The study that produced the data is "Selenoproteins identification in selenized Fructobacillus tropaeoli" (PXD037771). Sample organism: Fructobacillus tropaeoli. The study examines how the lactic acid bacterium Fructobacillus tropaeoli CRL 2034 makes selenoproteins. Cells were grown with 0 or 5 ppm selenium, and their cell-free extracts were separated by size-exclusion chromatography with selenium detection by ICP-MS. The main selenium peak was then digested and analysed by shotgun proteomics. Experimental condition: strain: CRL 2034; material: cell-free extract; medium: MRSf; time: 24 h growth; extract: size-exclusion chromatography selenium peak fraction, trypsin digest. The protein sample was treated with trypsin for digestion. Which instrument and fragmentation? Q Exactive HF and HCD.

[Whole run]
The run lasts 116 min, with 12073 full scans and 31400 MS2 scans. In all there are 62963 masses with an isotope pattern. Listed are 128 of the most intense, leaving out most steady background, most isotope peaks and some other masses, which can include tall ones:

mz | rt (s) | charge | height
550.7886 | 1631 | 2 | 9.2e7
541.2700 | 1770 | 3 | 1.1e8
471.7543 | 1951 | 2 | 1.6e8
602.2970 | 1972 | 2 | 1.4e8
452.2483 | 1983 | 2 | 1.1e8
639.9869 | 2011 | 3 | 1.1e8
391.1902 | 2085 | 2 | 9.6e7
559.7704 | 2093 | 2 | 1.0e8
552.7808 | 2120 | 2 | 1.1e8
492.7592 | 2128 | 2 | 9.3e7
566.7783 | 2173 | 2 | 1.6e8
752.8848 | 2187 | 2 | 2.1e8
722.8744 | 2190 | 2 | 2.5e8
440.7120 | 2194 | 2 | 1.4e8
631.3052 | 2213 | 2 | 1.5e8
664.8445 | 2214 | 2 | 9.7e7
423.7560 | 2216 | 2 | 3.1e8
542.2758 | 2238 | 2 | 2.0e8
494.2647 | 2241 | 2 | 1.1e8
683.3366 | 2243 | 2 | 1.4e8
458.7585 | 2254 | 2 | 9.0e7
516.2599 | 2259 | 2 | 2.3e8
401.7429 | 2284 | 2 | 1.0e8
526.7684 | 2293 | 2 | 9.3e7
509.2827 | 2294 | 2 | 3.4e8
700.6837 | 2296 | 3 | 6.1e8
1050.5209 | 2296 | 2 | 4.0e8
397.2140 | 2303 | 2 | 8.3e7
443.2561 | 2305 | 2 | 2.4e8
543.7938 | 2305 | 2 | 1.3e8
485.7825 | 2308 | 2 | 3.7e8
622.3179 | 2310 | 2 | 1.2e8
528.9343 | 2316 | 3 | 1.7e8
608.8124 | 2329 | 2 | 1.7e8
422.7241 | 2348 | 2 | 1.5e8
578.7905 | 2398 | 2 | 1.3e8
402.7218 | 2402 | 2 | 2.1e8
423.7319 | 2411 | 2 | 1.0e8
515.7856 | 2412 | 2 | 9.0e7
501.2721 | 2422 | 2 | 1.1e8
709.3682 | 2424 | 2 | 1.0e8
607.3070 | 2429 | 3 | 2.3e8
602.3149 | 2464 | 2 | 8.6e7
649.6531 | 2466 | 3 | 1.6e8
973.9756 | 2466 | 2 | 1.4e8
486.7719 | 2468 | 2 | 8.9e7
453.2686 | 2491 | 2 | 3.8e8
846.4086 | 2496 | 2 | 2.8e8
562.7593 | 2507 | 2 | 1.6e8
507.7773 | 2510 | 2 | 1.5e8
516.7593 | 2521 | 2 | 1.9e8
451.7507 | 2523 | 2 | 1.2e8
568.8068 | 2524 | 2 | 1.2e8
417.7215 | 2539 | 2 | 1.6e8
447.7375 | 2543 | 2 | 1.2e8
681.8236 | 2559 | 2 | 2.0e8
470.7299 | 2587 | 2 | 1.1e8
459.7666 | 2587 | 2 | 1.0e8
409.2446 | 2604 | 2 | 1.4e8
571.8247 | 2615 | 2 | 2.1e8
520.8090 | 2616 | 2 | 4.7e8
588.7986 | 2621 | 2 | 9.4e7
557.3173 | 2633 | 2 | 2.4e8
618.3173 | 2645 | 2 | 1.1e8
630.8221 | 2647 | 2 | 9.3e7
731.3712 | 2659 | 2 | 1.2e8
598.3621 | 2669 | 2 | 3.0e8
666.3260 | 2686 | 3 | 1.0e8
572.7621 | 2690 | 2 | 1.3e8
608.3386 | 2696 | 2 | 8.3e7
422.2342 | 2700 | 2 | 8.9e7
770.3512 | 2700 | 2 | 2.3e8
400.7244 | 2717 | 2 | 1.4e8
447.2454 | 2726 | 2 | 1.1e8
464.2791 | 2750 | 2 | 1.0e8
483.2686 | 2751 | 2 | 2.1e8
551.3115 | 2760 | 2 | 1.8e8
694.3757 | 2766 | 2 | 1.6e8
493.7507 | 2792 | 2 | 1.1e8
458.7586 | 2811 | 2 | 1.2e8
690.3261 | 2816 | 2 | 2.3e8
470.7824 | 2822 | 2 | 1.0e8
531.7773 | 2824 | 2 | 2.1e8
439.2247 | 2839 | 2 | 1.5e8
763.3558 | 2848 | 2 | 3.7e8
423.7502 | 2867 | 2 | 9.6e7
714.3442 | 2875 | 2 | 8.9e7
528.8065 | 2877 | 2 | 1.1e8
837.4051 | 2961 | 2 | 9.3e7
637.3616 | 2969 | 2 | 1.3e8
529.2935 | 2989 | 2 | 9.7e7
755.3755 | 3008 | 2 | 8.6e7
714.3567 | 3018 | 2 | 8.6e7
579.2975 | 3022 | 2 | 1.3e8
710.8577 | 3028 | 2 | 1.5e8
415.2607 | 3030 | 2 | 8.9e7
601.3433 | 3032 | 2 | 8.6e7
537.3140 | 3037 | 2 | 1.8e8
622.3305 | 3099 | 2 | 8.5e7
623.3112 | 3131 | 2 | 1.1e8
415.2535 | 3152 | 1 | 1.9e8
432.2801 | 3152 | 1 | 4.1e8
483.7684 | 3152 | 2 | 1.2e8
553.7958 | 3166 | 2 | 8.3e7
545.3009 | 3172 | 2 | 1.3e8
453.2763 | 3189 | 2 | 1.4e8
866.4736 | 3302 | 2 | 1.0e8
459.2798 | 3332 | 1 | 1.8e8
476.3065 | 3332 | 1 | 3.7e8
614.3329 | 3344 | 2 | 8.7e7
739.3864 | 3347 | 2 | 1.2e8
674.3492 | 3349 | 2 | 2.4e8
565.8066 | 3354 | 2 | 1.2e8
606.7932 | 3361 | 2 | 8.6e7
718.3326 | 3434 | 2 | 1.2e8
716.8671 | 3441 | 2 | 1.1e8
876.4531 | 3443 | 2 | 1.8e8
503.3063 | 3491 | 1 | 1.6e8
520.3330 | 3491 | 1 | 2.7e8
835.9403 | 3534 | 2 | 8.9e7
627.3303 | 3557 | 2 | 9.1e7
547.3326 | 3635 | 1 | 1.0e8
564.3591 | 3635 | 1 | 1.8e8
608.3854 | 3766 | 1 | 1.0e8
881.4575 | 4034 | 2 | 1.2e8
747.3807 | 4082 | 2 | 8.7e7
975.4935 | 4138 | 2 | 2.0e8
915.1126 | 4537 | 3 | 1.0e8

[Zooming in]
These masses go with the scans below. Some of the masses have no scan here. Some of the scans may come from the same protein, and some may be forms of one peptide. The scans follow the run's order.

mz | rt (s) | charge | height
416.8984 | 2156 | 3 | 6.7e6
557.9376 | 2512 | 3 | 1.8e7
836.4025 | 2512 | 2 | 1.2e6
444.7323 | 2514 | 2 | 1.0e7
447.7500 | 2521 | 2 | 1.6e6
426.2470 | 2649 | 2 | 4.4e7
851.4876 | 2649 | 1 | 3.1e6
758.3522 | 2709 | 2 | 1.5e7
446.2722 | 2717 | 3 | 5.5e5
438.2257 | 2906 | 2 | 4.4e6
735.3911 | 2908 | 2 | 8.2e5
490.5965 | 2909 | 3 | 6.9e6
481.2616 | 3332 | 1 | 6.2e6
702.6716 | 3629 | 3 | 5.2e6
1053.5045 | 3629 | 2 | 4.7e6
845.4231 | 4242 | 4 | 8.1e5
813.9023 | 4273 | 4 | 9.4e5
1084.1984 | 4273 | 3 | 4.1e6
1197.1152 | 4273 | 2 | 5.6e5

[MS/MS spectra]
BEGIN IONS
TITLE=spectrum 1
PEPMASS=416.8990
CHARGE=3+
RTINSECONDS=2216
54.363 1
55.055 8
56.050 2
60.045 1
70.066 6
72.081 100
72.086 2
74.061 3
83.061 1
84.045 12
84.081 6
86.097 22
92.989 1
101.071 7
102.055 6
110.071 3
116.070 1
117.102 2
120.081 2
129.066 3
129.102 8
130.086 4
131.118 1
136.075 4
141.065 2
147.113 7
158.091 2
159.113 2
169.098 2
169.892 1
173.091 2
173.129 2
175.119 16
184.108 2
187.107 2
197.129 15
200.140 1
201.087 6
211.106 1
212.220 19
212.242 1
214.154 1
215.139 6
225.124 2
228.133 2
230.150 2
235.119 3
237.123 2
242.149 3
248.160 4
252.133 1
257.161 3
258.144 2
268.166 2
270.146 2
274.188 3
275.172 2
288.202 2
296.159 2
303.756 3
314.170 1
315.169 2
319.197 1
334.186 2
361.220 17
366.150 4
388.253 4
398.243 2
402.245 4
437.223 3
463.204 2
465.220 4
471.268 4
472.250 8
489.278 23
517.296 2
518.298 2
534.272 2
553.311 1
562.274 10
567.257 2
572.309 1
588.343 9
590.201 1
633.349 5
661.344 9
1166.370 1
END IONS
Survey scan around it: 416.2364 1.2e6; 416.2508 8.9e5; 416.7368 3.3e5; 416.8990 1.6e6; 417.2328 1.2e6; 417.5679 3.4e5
Top candidate: VPHGGGGVVQSVR, probability 0.99
From: DNA-directed RNA polymerase subunit beta (rpoB, A0A3F3HHE0)
Ion assignments: 60.045 imm S; 70.066 imm P; 72.081 imm V; 84.045 imm Q-NH3; 101.071 imm Q; 110.071 imm H; 158.091 y1-NH3; 159.113 SV-CO internal; 169.098 SV-H2O internal; 175.119 y1; 187.107 SV internal; 197.129 b2; 200.140 VQ-CO internal; 228.133 VQ internal; 235.119 PH internal; 257.161 y2-NH3; 274.188 y2; 315.169 VQS internal; 334.186 b3; 361.220 y3; 463.204 PHGGGG internal; 471.268 y4-H2O; 472.250 y4-NH3; 489.278 y4; 562.274 b7; 588.343 y5; 633.349 a8; 661.344 b8

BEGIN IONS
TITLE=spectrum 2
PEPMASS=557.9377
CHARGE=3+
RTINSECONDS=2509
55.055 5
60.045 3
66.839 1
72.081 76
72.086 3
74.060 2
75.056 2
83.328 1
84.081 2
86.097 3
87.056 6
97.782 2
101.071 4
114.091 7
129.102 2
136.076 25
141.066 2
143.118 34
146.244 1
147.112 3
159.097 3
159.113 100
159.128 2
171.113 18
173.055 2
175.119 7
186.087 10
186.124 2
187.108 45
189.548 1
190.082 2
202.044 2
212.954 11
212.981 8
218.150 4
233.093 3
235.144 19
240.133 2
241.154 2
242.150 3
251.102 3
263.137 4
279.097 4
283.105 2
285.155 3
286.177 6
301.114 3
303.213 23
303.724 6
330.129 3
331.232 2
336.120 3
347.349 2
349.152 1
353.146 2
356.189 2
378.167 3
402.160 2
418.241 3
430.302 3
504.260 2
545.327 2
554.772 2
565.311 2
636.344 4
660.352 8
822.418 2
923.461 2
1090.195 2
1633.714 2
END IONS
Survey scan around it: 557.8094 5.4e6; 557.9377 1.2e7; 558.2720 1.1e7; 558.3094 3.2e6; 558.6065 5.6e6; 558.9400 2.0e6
Top candidate: SVVYDGQTGEAFDKR, probability 0.99
From: DNA-directed RNA polymerase subunit beta (rpoB, A0A3F3HHE0)
Ion assignments: 60.045 a1; 72.081 imm V; 74.060 imm T; 84.081 imm K-NH3; 101.071 imm Q; 136.076 imm Y; 159.113 a2; 173.055 DG internal; 175.119 y1; 186.087 GQ internal; 187.108 b2; 235.144 VY-CO internal; 251.102 YD-CO internal; 263.137 VY internal; 279.097 YD internal; 286.177 b3; 301.114 DGQ internal; 303.213 y2; 336.120 YDG internal; 378.167 VYD internal; 402.160 DGQT internal; 418.241 y3; 554.772 y10^2+; 565.311 y4; 636.344 y5; 822.418 y7; 923.461 y8

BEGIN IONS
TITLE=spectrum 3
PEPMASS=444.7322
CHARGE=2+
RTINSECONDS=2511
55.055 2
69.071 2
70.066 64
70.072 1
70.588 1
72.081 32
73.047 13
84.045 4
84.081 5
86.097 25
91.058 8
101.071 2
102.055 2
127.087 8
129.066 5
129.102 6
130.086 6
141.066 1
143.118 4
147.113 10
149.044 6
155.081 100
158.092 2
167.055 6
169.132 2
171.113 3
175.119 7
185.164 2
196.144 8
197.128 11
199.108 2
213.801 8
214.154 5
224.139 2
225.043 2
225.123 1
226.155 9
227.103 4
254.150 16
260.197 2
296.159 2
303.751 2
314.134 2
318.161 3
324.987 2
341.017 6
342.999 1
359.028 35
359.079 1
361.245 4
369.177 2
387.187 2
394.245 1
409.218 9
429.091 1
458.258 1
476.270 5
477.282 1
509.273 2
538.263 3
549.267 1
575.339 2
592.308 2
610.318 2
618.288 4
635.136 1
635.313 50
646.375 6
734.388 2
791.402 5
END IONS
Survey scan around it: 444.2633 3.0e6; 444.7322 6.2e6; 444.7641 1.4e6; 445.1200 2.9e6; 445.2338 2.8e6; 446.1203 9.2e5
Top candidate: PGVPESFR, probability 0.99
From: DNA-directed RNA polymerase subunit beta (rpoB, A0A3F3HHE0)
Ion assignments: 70.066 imm P; 72.081 imm V; 84.045 imm E-H2O; 102.055 imm E; 127.087 a2; 155.081 b2; 158.092 y1-NH3; 169.132 VP-CO internal; 175.119 y1; 197.128 VP internal; 199.108 PE-CO internal; 226.155 a3; 227.103 PE internal; 254.150 b3; 314.134 PES internal; 318.161 y5^2+; 409.218 y3; 538.263 y4; 549.267 b6-H2O; 618.288 y5-NH3; 635.313 y5; 734.388 y6; 791.402 y7

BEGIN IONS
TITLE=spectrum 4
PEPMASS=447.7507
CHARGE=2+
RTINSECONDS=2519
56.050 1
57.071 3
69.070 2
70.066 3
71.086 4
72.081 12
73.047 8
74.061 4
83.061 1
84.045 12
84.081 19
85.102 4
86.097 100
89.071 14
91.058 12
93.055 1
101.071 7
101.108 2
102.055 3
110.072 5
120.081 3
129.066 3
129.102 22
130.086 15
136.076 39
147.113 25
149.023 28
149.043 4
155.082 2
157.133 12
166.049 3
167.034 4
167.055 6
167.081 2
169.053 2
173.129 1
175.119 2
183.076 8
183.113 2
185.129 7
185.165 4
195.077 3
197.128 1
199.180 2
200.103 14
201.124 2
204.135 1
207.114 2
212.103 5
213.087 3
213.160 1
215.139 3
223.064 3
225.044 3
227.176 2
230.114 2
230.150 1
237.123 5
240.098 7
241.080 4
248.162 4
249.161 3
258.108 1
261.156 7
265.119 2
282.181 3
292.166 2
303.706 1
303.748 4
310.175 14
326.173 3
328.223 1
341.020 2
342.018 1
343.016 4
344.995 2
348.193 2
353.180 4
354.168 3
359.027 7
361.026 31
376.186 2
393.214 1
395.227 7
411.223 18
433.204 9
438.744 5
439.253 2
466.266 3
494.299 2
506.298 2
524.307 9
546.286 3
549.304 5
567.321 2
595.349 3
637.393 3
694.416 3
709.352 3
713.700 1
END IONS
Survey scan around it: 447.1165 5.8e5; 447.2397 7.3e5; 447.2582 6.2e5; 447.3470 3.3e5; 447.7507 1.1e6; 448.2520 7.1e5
Top candidate: QEILTYK, probability 0.99
From: DNA-directed RNA polymerase subunit beta (rpoB, A0A3F3HHE0)
Ion assignments: 74.061 imm T; 84.045 imm E-H2O; 84.081 imm K-NH3; 86.097 imm L/I; 101.071 a1; 101.108 imm K; 102.055 imm E; 129.102 y1-H2O; 130.086 y1-NH3; 136.076 imm Y; 147.113 y1; 197.128 LT-H2O internal; 199.180 IL-CO internal; 215.139 LT internal; 227.176 IL internal; 230.114 a2; 237.123 TY-CO internal; 240.098 b2-H2O; 241.080 b2-NH3; 258.108 b2; 265.119 TY internal; 292.166 y2-H2O; 310.175 y2; 328.223 ILT internal; 353.180 b3-H2O; 354.168 b3-NH3; 393.214 y3-H2O; 411.223 y3; 438.744 p-H2O^2+; 466.266 b4-H2O; 506.298 y4-H2O; 524.307 y4; 637.393 y5

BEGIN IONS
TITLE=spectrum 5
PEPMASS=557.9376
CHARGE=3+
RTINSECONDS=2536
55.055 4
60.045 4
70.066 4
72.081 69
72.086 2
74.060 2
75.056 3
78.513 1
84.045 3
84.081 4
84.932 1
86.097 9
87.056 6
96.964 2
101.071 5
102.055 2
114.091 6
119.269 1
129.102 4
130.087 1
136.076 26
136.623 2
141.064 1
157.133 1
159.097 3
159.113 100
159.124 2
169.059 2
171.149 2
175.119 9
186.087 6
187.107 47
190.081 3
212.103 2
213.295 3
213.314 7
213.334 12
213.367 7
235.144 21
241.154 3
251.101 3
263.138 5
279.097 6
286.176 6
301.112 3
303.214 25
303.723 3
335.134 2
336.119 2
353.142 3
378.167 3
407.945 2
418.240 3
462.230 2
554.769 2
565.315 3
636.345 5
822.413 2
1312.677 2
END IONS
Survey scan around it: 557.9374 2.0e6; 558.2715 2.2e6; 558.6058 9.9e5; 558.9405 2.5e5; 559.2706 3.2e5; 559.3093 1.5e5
Same precursor as scan 2 and at about the same time. The peaks in common include that scan's b3, y1, y2, y3, y4, y5, y7 and y10^2+.
Top candidate: SVVYDGQTGEAFDKR, probability 0.99
From: DNA-directed RNA polymerase subunit beta (rpoB, A0A3F3HHE0)
Ion assignments: 60.045 a1; 72.081 imm V; 74.060 imm T; 84.045 imm E-H2O; 84.081 imm K-NH3; 101.071 imm Q; 102.055 imm E; 136.076 imm Y; 159.113 a2; 175.119 y1; 186.087 GQ internal; 187.107 b2; 235.144 VY-CO internal; 251.101 YD-CO internal; 263.138 VY internal; 279.097 YD internal; 286.176 b3; 301.112 DGQ internal; 303.214 y2; 336.119 YDG internal; 378.167 VYD internal; 418.240 y3; 462.230 y8^2+; 554.769 y10^2+; 565.315 y4; 636.345 y5; 822.413 y7

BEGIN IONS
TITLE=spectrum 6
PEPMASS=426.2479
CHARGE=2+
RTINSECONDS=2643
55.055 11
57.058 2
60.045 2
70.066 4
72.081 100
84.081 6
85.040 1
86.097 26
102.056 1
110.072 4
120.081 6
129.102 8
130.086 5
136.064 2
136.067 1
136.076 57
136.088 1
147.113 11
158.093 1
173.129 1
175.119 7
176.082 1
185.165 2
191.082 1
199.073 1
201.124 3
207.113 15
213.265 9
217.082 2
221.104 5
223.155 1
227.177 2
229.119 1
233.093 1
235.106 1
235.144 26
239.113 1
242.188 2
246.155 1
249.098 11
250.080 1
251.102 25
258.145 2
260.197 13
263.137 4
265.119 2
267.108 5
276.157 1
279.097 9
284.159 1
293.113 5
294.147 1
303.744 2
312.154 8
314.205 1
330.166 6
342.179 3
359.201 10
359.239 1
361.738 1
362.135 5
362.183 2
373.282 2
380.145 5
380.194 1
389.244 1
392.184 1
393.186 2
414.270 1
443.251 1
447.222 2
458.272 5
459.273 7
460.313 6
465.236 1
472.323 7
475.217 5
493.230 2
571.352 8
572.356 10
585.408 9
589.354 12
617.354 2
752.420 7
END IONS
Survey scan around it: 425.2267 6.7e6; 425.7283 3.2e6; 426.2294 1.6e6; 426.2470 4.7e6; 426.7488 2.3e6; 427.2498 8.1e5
Top candidate: VYESIIK, probability 0.99
From: DNA-directed RNA polymerase subunit beta (rpoB, A0A3F3HHE0)
Ion assignments: 60.045 imm S; 72.081 imm V; 84.081 imm K-NH3; 86.097 imm L/I; 102.056 imm E; 129.102 y1-H2O; 130.086 y1-NH3; 136.076 imm Y; 147.113 y1; 173.129 SI-CO internal; 199.073 ES-H2O internal; 201.124 SI internal; 217.082 ES internal; 227.177 II internal; 235.144 a2; 242.188 y2-H2O; 260.197 y2; 263.137 b2; 265.119 YE-CO internal; 293.113 YE internal; 312.154 ESI-H2O internal; 314.205 SII internal; 330.166 ESI internal; 362.135 YES-H2O internal; 373.282 y3; 380.145 YES internal; 392.184 b3; 443.251 ESII internal; 460.313 y4; 493.230 YESI internal; 571.352 y5-H2O; 589.354 y5; 752.420 y6

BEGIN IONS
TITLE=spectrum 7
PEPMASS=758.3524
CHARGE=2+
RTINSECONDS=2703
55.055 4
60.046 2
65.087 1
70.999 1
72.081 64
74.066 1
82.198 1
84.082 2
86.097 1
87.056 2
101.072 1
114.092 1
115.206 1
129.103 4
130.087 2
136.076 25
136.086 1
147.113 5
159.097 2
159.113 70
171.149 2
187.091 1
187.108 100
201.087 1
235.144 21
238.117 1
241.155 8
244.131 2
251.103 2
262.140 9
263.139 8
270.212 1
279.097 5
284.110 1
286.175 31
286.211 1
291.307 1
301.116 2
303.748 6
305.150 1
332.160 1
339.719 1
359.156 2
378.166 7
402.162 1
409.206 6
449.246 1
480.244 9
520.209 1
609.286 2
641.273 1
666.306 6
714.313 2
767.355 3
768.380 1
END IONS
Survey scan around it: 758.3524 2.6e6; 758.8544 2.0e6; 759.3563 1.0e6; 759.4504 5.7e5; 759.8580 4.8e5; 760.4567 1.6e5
Compared with scan 5, the neutral mass is about 156.10 Da lighter. Shared peaks include scan 5's b2 and b3. Shifted by that mass: that scan's y2 to 147.113 (y1 here), y3 to 262.140 (y2 here), y4 to 409.206 (y3 here), y5 to 480.244 (y4 here), y7 to 666.306 (y6 here).
Top candidate: SVVYDGQTGEAFDK, probability 0.99
From: DNA-directed RNA polymerase subunit beta (rpoB, A0A3F3HHE0)
Ion assignments: 60.046 a1; 72.081 imm V; 84.082 imm K-NH3; 101.072 imm Q; 129.103 y1-H2O; 130.087 y1-NH3; 136.076 imm Y; 147.113 y1; 159.113 a2; 187.108 b2; 201.087 EA internal; 235.144 VY-CO internal; 244.131 y2-H2O; 251.103 YD-CO internal; 262.140 y2; 263.139 VY internal; 279.097 YD internal; 286.175 b3; 301.116 DGQ internal; 359.156 TGEA internal; 378.166 VYD internal; 402.162 DGQT internal; 409.206 y3; 480.244 y4; 609.286 y5; 666.306 y6; 767.355 y7

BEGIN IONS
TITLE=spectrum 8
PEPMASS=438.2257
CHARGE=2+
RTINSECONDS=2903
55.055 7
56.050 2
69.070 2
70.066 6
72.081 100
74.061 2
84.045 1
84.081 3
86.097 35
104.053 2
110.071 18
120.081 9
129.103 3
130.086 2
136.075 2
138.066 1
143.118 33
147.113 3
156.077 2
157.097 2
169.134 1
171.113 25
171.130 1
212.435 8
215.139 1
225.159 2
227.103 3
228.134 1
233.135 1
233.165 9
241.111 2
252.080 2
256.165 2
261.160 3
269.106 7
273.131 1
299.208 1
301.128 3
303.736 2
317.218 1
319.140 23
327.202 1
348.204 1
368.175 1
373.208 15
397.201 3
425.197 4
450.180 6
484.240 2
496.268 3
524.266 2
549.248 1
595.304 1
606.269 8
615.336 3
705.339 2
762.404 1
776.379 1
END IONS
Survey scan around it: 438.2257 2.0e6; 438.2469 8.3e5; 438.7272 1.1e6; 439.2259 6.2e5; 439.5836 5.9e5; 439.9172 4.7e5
Top candidate: VAVGVMHY, probability 0.99
From: DNA-directed RNA polymerase subunit beta (rpoB, A0A3F3HHE0)
Ion assignments: 72.081 imm V; 104.053 imm M; 110.071 imm H; 129.103 VG-CO internal; 136.075 imm Y; 143.118 a2; 157.097 VG internal; 171.113 b2; 228.134 AVG internal; 241.111 MH-CO internal; 256.165 VGV internal; 269.106 MH internal; 299.208 a4; 301.128 y2-H2O; 319.140 y2; 327.202 b4; 368.175 VMH internal; 425.197 GVMH internal; 450.180 y3; 549.248 y4; 606.269 y5; 705.339 y6; 776.379 y7

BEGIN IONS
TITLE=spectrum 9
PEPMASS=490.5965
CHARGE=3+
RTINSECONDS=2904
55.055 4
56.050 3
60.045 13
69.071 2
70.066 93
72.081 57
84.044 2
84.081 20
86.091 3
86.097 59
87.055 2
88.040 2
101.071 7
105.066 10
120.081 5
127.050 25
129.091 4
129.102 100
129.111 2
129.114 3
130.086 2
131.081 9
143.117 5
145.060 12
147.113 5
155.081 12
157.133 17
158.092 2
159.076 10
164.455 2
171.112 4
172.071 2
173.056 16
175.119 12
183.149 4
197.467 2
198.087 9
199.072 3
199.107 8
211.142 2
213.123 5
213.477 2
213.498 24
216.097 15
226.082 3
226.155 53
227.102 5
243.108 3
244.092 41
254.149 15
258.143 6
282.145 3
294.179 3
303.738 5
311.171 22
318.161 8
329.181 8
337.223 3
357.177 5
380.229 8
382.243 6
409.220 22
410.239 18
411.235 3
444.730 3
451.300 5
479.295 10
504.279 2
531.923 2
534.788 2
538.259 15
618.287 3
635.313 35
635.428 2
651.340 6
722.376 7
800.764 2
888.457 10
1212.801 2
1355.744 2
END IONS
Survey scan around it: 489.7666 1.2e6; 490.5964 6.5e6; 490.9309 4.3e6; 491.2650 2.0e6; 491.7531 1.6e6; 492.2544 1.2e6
Relative to scan 3, this peptide measures about 581.32 Da heavier. Recurring here: scan 3's y1, y3, y4, y5 and y5^2+.
Top candidate: GDAIPKPGVPESFR, probability 0.99
From: DNA-directed RNA polymerase subunit beta (rpoB, A0A3F3HHE0)
Ion assignments: 60.045 imm S; 70.066 imm P; 72.081 imm V; 84.044 imm E-H2O; 84.081 imm K-NH3; 86.097 imm L/I; 88.040 imm D; 120.081 imm F; 129.114 imm R; 145.060 a2; 155.081 PG internal; 158.092 y1-NH3; 173.056 b2; 175.119 y1; 183.149 IP-CO internal; 199.107 PE-CO internal; 211.142 IP internal; 216.097 a3; 226.082 b3-H2O; 226.155 PK internal; 227.102 PE internal; 244.092 b3; 254.149 PGV internal; 318.161 y5^2+; 329.181 a4; 357.177 b4; 380.229 PKPG internal; 382.243 KPGV internal; 409.220 y3; 444.730 y8^2+; 479.295 PKPGV internal; 538.259 y4; 618.287 y5-NH3; 635.313 y5; 888.457 y8

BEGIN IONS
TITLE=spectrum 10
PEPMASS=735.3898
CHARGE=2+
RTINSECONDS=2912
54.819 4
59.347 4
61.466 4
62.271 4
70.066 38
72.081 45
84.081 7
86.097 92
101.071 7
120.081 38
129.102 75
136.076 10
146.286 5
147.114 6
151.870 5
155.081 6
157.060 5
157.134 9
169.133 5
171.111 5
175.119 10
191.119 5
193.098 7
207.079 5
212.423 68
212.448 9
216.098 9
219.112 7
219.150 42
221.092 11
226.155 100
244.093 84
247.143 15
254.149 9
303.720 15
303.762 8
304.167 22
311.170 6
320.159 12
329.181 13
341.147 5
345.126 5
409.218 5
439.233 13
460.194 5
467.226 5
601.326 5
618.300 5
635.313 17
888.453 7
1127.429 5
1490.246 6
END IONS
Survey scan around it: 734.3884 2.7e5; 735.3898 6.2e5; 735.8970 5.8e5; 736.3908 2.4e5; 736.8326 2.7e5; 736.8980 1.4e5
The same neutral mass as scan 9, at another charge and at about the same time. Recurring here: scan 9's b3, y1, y3, y5 and y8.
Top candidate: GDAIPKPGVPESFR, probability 0.90
From: DNA-directed RNA polymerase subunit beta (rpoB, A0A3F3HHE0)
Ion assignments: 70.066 imm P; 72.081 imm V; 84.081 imm K-NH3; 86.097 imm L/I; 120.081 imm F; 175.119 y1; 216.098 a3; 244.093 b3; 254.149 PGV internal; 409.218 y3; 635.313 y5; 888.453 y8

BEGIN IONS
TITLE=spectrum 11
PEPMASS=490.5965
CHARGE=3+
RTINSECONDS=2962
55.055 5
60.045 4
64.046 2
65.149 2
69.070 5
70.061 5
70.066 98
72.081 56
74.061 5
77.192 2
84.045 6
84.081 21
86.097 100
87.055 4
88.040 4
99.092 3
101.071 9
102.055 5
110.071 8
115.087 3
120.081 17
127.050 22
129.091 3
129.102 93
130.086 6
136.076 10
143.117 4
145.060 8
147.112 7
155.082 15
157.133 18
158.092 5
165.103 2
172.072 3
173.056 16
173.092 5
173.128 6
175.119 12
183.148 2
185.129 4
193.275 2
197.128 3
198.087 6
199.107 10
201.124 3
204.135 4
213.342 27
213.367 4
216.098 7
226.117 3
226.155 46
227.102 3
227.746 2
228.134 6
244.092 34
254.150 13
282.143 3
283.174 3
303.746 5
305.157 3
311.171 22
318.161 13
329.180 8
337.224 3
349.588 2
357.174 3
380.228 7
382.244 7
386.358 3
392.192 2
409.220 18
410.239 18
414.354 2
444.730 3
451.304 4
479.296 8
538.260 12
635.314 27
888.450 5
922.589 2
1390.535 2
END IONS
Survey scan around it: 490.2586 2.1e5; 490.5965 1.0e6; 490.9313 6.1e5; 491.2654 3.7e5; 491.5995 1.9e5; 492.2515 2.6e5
The same precursor as scan 9. The peaks in common include scan 9's b4, y1, y3, y4, y5, y5^2+, y8 and y8^2+.
Top candidate: GDAIPKPGVPESFR, probability 0.99
From: DNA-directed RNA polymerase subunit beta (rpoB, A0A3F3HHE0)
Ion assignments: 60.045 imm S; 70.066 imm P; 72.081 imm V; 84.045 imm E-H2O; 84.081 imm K-NH3; 86.097 imm L/I; 88.040 imm D; 102.055 imm E; 120.081 imm F; 145.060 a2; 155.082 PG internal; 157.133 AI-CO internal; 158.092 y1-NH3; 173.056 b2; 175.119 y1; 185.129 AI internal; 197.128 VP internal; 199.107 PE-CO internal; 216.098 a3; 226.155 PK internal; 227.102 PE internal; 244.092 b3; 254.150 PGV internal; 283.174 KPG internal; 305.157 y2-NH3; 318.161 y5^2+; 329.180 a4; 357.174 b4; 380.228 PKPG internal; 382.244 KPGV internal; 392.192 y3-NH3; 409.220 y3; 444.730 y8^2+; 479.296 PKPGV internal; 538.260 y4; 635.314 y5; 888.450 y8

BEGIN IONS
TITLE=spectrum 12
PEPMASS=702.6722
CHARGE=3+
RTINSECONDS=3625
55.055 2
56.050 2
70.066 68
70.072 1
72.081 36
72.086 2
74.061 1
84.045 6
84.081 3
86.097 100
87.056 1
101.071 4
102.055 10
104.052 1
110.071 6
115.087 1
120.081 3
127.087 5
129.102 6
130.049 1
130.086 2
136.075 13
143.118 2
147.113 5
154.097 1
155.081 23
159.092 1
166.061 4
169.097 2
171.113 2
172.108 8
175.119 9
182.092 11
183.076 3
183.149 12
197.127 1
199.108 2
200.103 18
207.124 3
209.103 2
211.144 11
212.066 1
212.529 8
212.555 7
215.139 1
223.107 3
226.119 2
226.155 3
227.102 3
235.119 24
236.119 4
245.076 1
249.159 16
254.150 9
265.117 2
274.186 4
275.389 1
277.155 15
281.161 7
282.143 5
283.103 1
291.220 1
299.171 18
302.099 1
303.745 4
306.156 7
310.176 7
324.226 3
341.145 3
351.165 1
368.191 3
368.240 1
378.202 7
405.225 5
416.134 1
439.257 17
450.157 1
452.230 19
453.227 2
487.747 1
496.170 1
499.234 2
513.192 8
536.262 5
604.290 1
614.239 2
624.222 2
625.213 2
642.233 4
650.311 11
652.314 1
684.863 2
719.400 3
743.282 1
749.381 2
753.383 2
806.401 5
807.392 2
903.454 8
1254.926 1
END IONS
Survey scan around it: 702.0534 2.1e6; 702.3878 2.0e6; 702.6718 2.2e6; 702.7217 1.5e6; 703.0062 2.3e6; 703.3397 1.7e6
Top candidate: IYTPENGDELAPGVNMMVR, probability 0.99
From: DNA-directed RNA polymerase subunit beta (rpoB, A0A3F3HHE0)
Ion assignments: 70.066 imm P; 72.081 imm V; 74.061 imm T; 84.045 imm E-H2O; 86.097 imm L/I; 87.056 imm N; 102.055 imm E; 104.052 imm M; 127.087 PG-CO internal; 136.075 imm Y; 155.081 PG internal; 169.097 AP internal; 171.113 TP-CO internal; 175.119 y1; 199.108 TP internal; 226.119 APG internal; 227.102 PE internal; 245.076 DE internal; 249.159 a2; 254.150 PGV internal; 265.117 YT internal; 274.186 y2; 277.155 b2; 302.099 GDE internal; 341.145 PEN internal; 368.191 PGVN internal; 378.202 b3; 405.225 y3; 452.230 y8^2+; 487.747 y9^2+; 499.234 PGVNM internal; 513.192 PENGD internal; 642.233 PENGDE internal; 650.311 y5; 749.381 y6; 806.401 y7; 903.454 y8

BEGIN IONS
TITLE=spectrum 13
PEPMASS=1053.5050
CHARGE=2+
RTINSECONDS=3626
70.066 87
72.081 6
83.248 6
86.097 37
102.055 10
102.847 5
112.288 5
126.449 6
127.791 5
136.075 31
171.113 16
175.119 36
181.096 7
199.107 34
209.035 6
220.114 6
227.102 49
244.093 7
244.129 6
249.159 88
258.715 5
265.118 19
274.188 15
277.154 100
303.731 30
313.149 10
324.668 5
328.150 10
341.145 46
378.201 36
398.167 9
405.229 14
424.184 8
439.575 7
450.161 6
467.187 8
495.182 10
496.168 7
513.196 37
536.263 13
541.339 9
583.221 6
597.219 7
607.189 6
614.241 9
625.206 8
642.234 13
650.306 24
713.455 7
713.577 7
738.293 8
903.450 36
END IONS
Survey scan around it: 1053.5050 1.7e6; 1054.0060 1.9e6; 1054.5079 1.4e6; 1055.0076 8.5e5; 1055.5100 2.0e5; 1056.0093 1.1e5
Same neutral mass as scan 12, at another charge and at about the same time. Recurring here: that scan's b2, b3, y1, y2, y3, y5 and y8.
Top candidate: IYTPENGDELAPGVNMMVR, probability 0.90
From: DNA-directed RNA polymerase subunit beta (rpoB, A0A3F3HHE0)
Ion assignments: 70.066 imm P; 72.081 imm V; 86.097 imm L/I; 102.055 imm E; 136.075 imm Y; 171.113 TP-CO internal; 175.119 y1; 181.096 TP-H2O internal; 199.107 TP internal; 227.102 PE internal; 244.093 EN internal; 249.159 a2; 265.118 YT internal; 274.188 y2; 277.154 b2; 328.150 TPE internal; 341.145 PEN internal; 378.201 b3; 398.167 PENG internal; 405.229 y3; 513.196 PENGD internal; 536.263 y4; 642.234 PENGDE internal; 650.306 y5; 903.450 y8

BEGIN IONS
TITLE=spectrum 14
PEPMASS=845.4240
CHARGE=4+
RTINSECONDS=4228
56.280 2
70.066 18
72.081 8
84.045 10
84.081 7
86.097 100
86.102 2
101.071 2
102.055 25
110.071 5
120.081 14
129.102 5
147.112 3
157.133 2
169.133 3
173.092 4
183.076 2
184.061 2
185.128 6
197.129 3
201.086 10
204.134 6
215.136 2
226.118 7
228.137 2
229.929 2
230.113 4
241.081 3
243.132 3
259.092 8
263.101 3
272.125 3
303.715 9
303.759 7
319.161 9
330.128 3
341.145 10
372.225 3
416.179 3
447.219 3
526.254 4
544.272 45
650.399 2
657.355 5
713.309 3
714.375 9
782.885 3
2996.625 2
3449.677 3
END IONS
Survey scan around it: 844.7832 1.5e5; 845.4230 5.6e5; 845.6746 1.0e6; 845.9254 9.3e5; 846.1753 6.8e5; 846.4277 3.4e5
Top candidate: KLGIHVASPVFDGASDDEIEEALAEAGLPQDGK, probability 0.60; alternatively something else, probability 0.40
From: DNA-directed RNA polymerase subunit beta (rpoB, A0A3F3HHE0), if the peptide is right
Ion assignments: 70.066 imm P; 72.081 imm V; 84.045 imm E-H2O; 84.081 imm K-NH3; 86.097 imm L/I; 101.071 imm Q; 102.055 imm E; 110.071 imm H; 120.081 imm F; 129.102 y1-H2O; 147.112 y1; 157.133 AL-CO internal; 169.133 PV-CO internal; 173.092 EA-CO internal; 183.076 EA-H2O internal; 185.128 AL internal; 197.129 PV internal; 201.086 EA internal; 204.134 y2; 226.118 PQ internal; 241.081 EE-H2O internal; 243.132 EI internal; 259.092 EE internal; 263.101 FD internal; 272.125 AEA internal; 319.161 y3; 330.128 EEA internal; 341.145 PQD internal; 447.219 y4; 544.272 y5; 657.355 y6; 714.375 y7

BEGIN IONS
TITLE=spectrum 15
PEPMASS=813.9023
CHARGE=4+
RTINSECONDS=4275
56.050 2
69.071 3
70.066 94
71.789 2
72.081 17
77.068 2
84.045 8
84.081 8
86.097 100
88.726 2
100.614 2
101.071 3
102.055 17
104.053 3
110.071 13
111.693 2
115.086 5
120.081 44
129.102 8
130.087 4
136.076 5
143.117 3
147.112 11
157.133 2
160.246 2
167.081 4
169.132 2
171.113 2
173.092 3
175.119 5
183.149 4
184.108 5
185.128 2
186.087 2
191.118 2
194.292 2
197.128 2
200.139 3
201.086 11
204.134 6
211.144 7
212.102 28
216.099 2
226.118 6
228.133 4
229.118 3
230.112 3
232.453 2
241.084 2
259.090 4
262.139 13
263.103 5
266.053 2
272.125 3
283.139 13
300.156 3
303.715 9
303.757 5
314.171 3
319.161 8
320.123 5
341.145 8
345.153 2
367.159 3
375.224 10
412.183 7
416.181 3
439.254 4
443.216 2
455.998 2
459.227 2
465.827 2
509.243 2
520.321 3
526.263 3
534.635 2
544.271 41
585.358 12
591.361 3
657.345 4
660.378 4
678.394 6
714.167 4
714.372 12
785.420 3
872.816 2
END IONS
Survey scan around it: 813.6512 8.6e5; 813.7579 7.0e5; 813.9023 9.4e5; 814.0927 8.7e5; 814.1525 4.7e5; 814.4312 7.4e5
Top candidate: LGIHVASPVFDGASDDEIEEALAEAGLPQDGK picked at isotope +2, probability 0.90
From: DNA-directed RNA polymerase subunit beta (rpoB, A0A3F3HHE0)
Ion assignments: 70.066 imm P; 72.081 imm V; 84.045 imm E-H2O; 84.081 imm K-NH3; 86.097 imm L/I; 101.071 imm Q; 102.055 imm E; 110.071 imm H; 120.081 imm F; 129.102 y1-H2O; 130.087 y1-NH3; 143.117 a2; 147.112 y1; 157.133 AL-CO internal; 169.132 PV-CO internal; 171.113 b2; 173.092 EA-CO internal; 183.149 LP-CO internal; 185.128 AL internal; 197.128 PV internal; 201.086 EA internal; 204.134 y2; 211.144 LP internal; 216.099 GAS internal; 226.118 PQ internal; 241.084 EE-H2O internal; 259.090 EE internal; 263.103 FD internal; 272.125 AEA internal; 314.171 EAL internal; 319.161 y3; 320.123 FDG internal; 341.145 PQD internal; 443.216 IEEA internal; 520.321 b5; 526.263 y5-H2O; 544.271 y5; 591.361 b6; 660.378 b7-H2O; 678.394 b7; 714.372 y7; 785.420 y8

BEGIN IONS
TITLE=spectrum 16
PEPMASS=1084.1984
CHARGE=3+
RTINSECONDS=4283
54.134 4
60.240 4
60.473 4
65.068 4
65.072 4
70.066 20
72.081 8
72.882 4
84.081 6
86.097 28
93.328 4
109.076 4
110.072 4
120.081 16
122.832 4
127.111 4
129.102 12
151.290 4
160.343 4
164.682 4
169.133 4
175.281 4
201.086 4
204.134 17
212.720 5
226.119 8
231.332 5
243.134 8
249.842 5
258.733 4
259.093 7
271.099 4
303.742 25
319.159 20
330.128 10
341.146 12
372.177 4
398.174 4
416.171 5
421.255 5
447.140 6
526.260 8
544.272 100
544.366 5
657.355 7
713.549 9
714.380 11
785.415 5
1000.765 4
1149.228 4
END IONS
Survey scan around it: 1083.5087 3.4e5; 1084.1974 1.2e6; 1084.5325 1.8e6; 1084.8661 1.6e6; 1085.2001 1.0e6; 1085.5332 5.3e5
Top candidate: LGIHVASPVFDGASDDEIEEALAEAGLPQDGK, probability 0.60; alternatively something else, probability 0.40
From: DNA-directed RNA polymerase subunit beta (rpoB, A0A3F3HHE0), if the peptide is right
Ion assignments: 70.066 imm P; 72.081 imm V; 84.081 imm K-NH3; 86.097 imm L/I; 110.072 imm H; 120.081 imm F; 129.102 y1-H2O; 201.086 EA internal; 204.134 y2; 226.119 PQ internal; 243.134 EI internal; 259.093 EE internal; 319.159 y3; 330.128 EEA internal; 341.146 PQD internal; 372.177 EIE internal; 421.255 b4; 526.260 y5-H2O; 544.272 y5; 657.355 y6; 714.380 y7; 785.415 y8

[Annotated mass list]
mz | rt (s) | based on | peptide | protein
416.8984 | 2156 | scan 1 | VPHGGGGVVQSVR | rpoB
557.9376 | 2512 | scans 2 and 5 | SVVYDGQTGEAFDKR | rpoB
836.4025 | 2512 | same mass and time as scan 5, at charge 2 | SVVYDGQTGEAFDKR | rpoB
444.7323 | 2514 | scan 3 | PGVPESFR | rpoB
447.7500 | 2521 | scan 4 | QEILTYK | rpoB
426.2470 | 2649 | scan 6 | VYESIIK | rpoB
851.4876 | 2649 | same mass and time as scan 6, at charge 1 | VYESIIK | rpoB
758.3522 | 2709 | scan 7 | SVVYDGQTGEAFDK | rpoB
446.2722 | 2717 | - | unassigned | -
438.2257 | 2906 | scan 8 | VAVGVMHY | rpoB
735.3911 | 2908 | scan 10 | GDAIPKPGVPESFR | rpoB
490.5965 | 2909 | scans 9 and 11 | GDAIPKPGVPESFR | rpoB
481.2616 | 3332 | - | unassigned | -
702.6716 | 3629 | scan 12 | IYTPENGDELAPGVNMMVR | rpoB
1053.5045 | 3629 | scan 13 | IYTPENGDELAPGVNMMVR | rpoB
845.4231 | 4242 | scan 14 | KLGIHVASPVFDGASDDEIEEALAEAGLPQDGK (uncertain) | rpoB, if the peptide is right
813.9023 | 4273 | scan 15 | LGIHVASPVFDGASDDEIEEALAEAGLPQDGK picked at isotope +2 | rpoB
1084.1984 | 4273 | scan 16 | LGIHVASPVFDGASDDEIEEALAEAGLPQDGK (uncertain) | rpoB, if the peptide is right
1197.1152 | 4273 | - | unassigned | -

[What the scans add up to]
- Scans 1, 2, 3, 4, 5, 6, 7, 8, 9, 10, 11, 12, 13 and 15: 10 peptides of DNA-directed RNA polymerase subunit beta (rpoB, A0A3F3HHE0). These scans cover residues 877-908, 981-1035, 1091-1097 and 1107-1127 of its 1205 residues. Scans 14 and 16 may belong here too.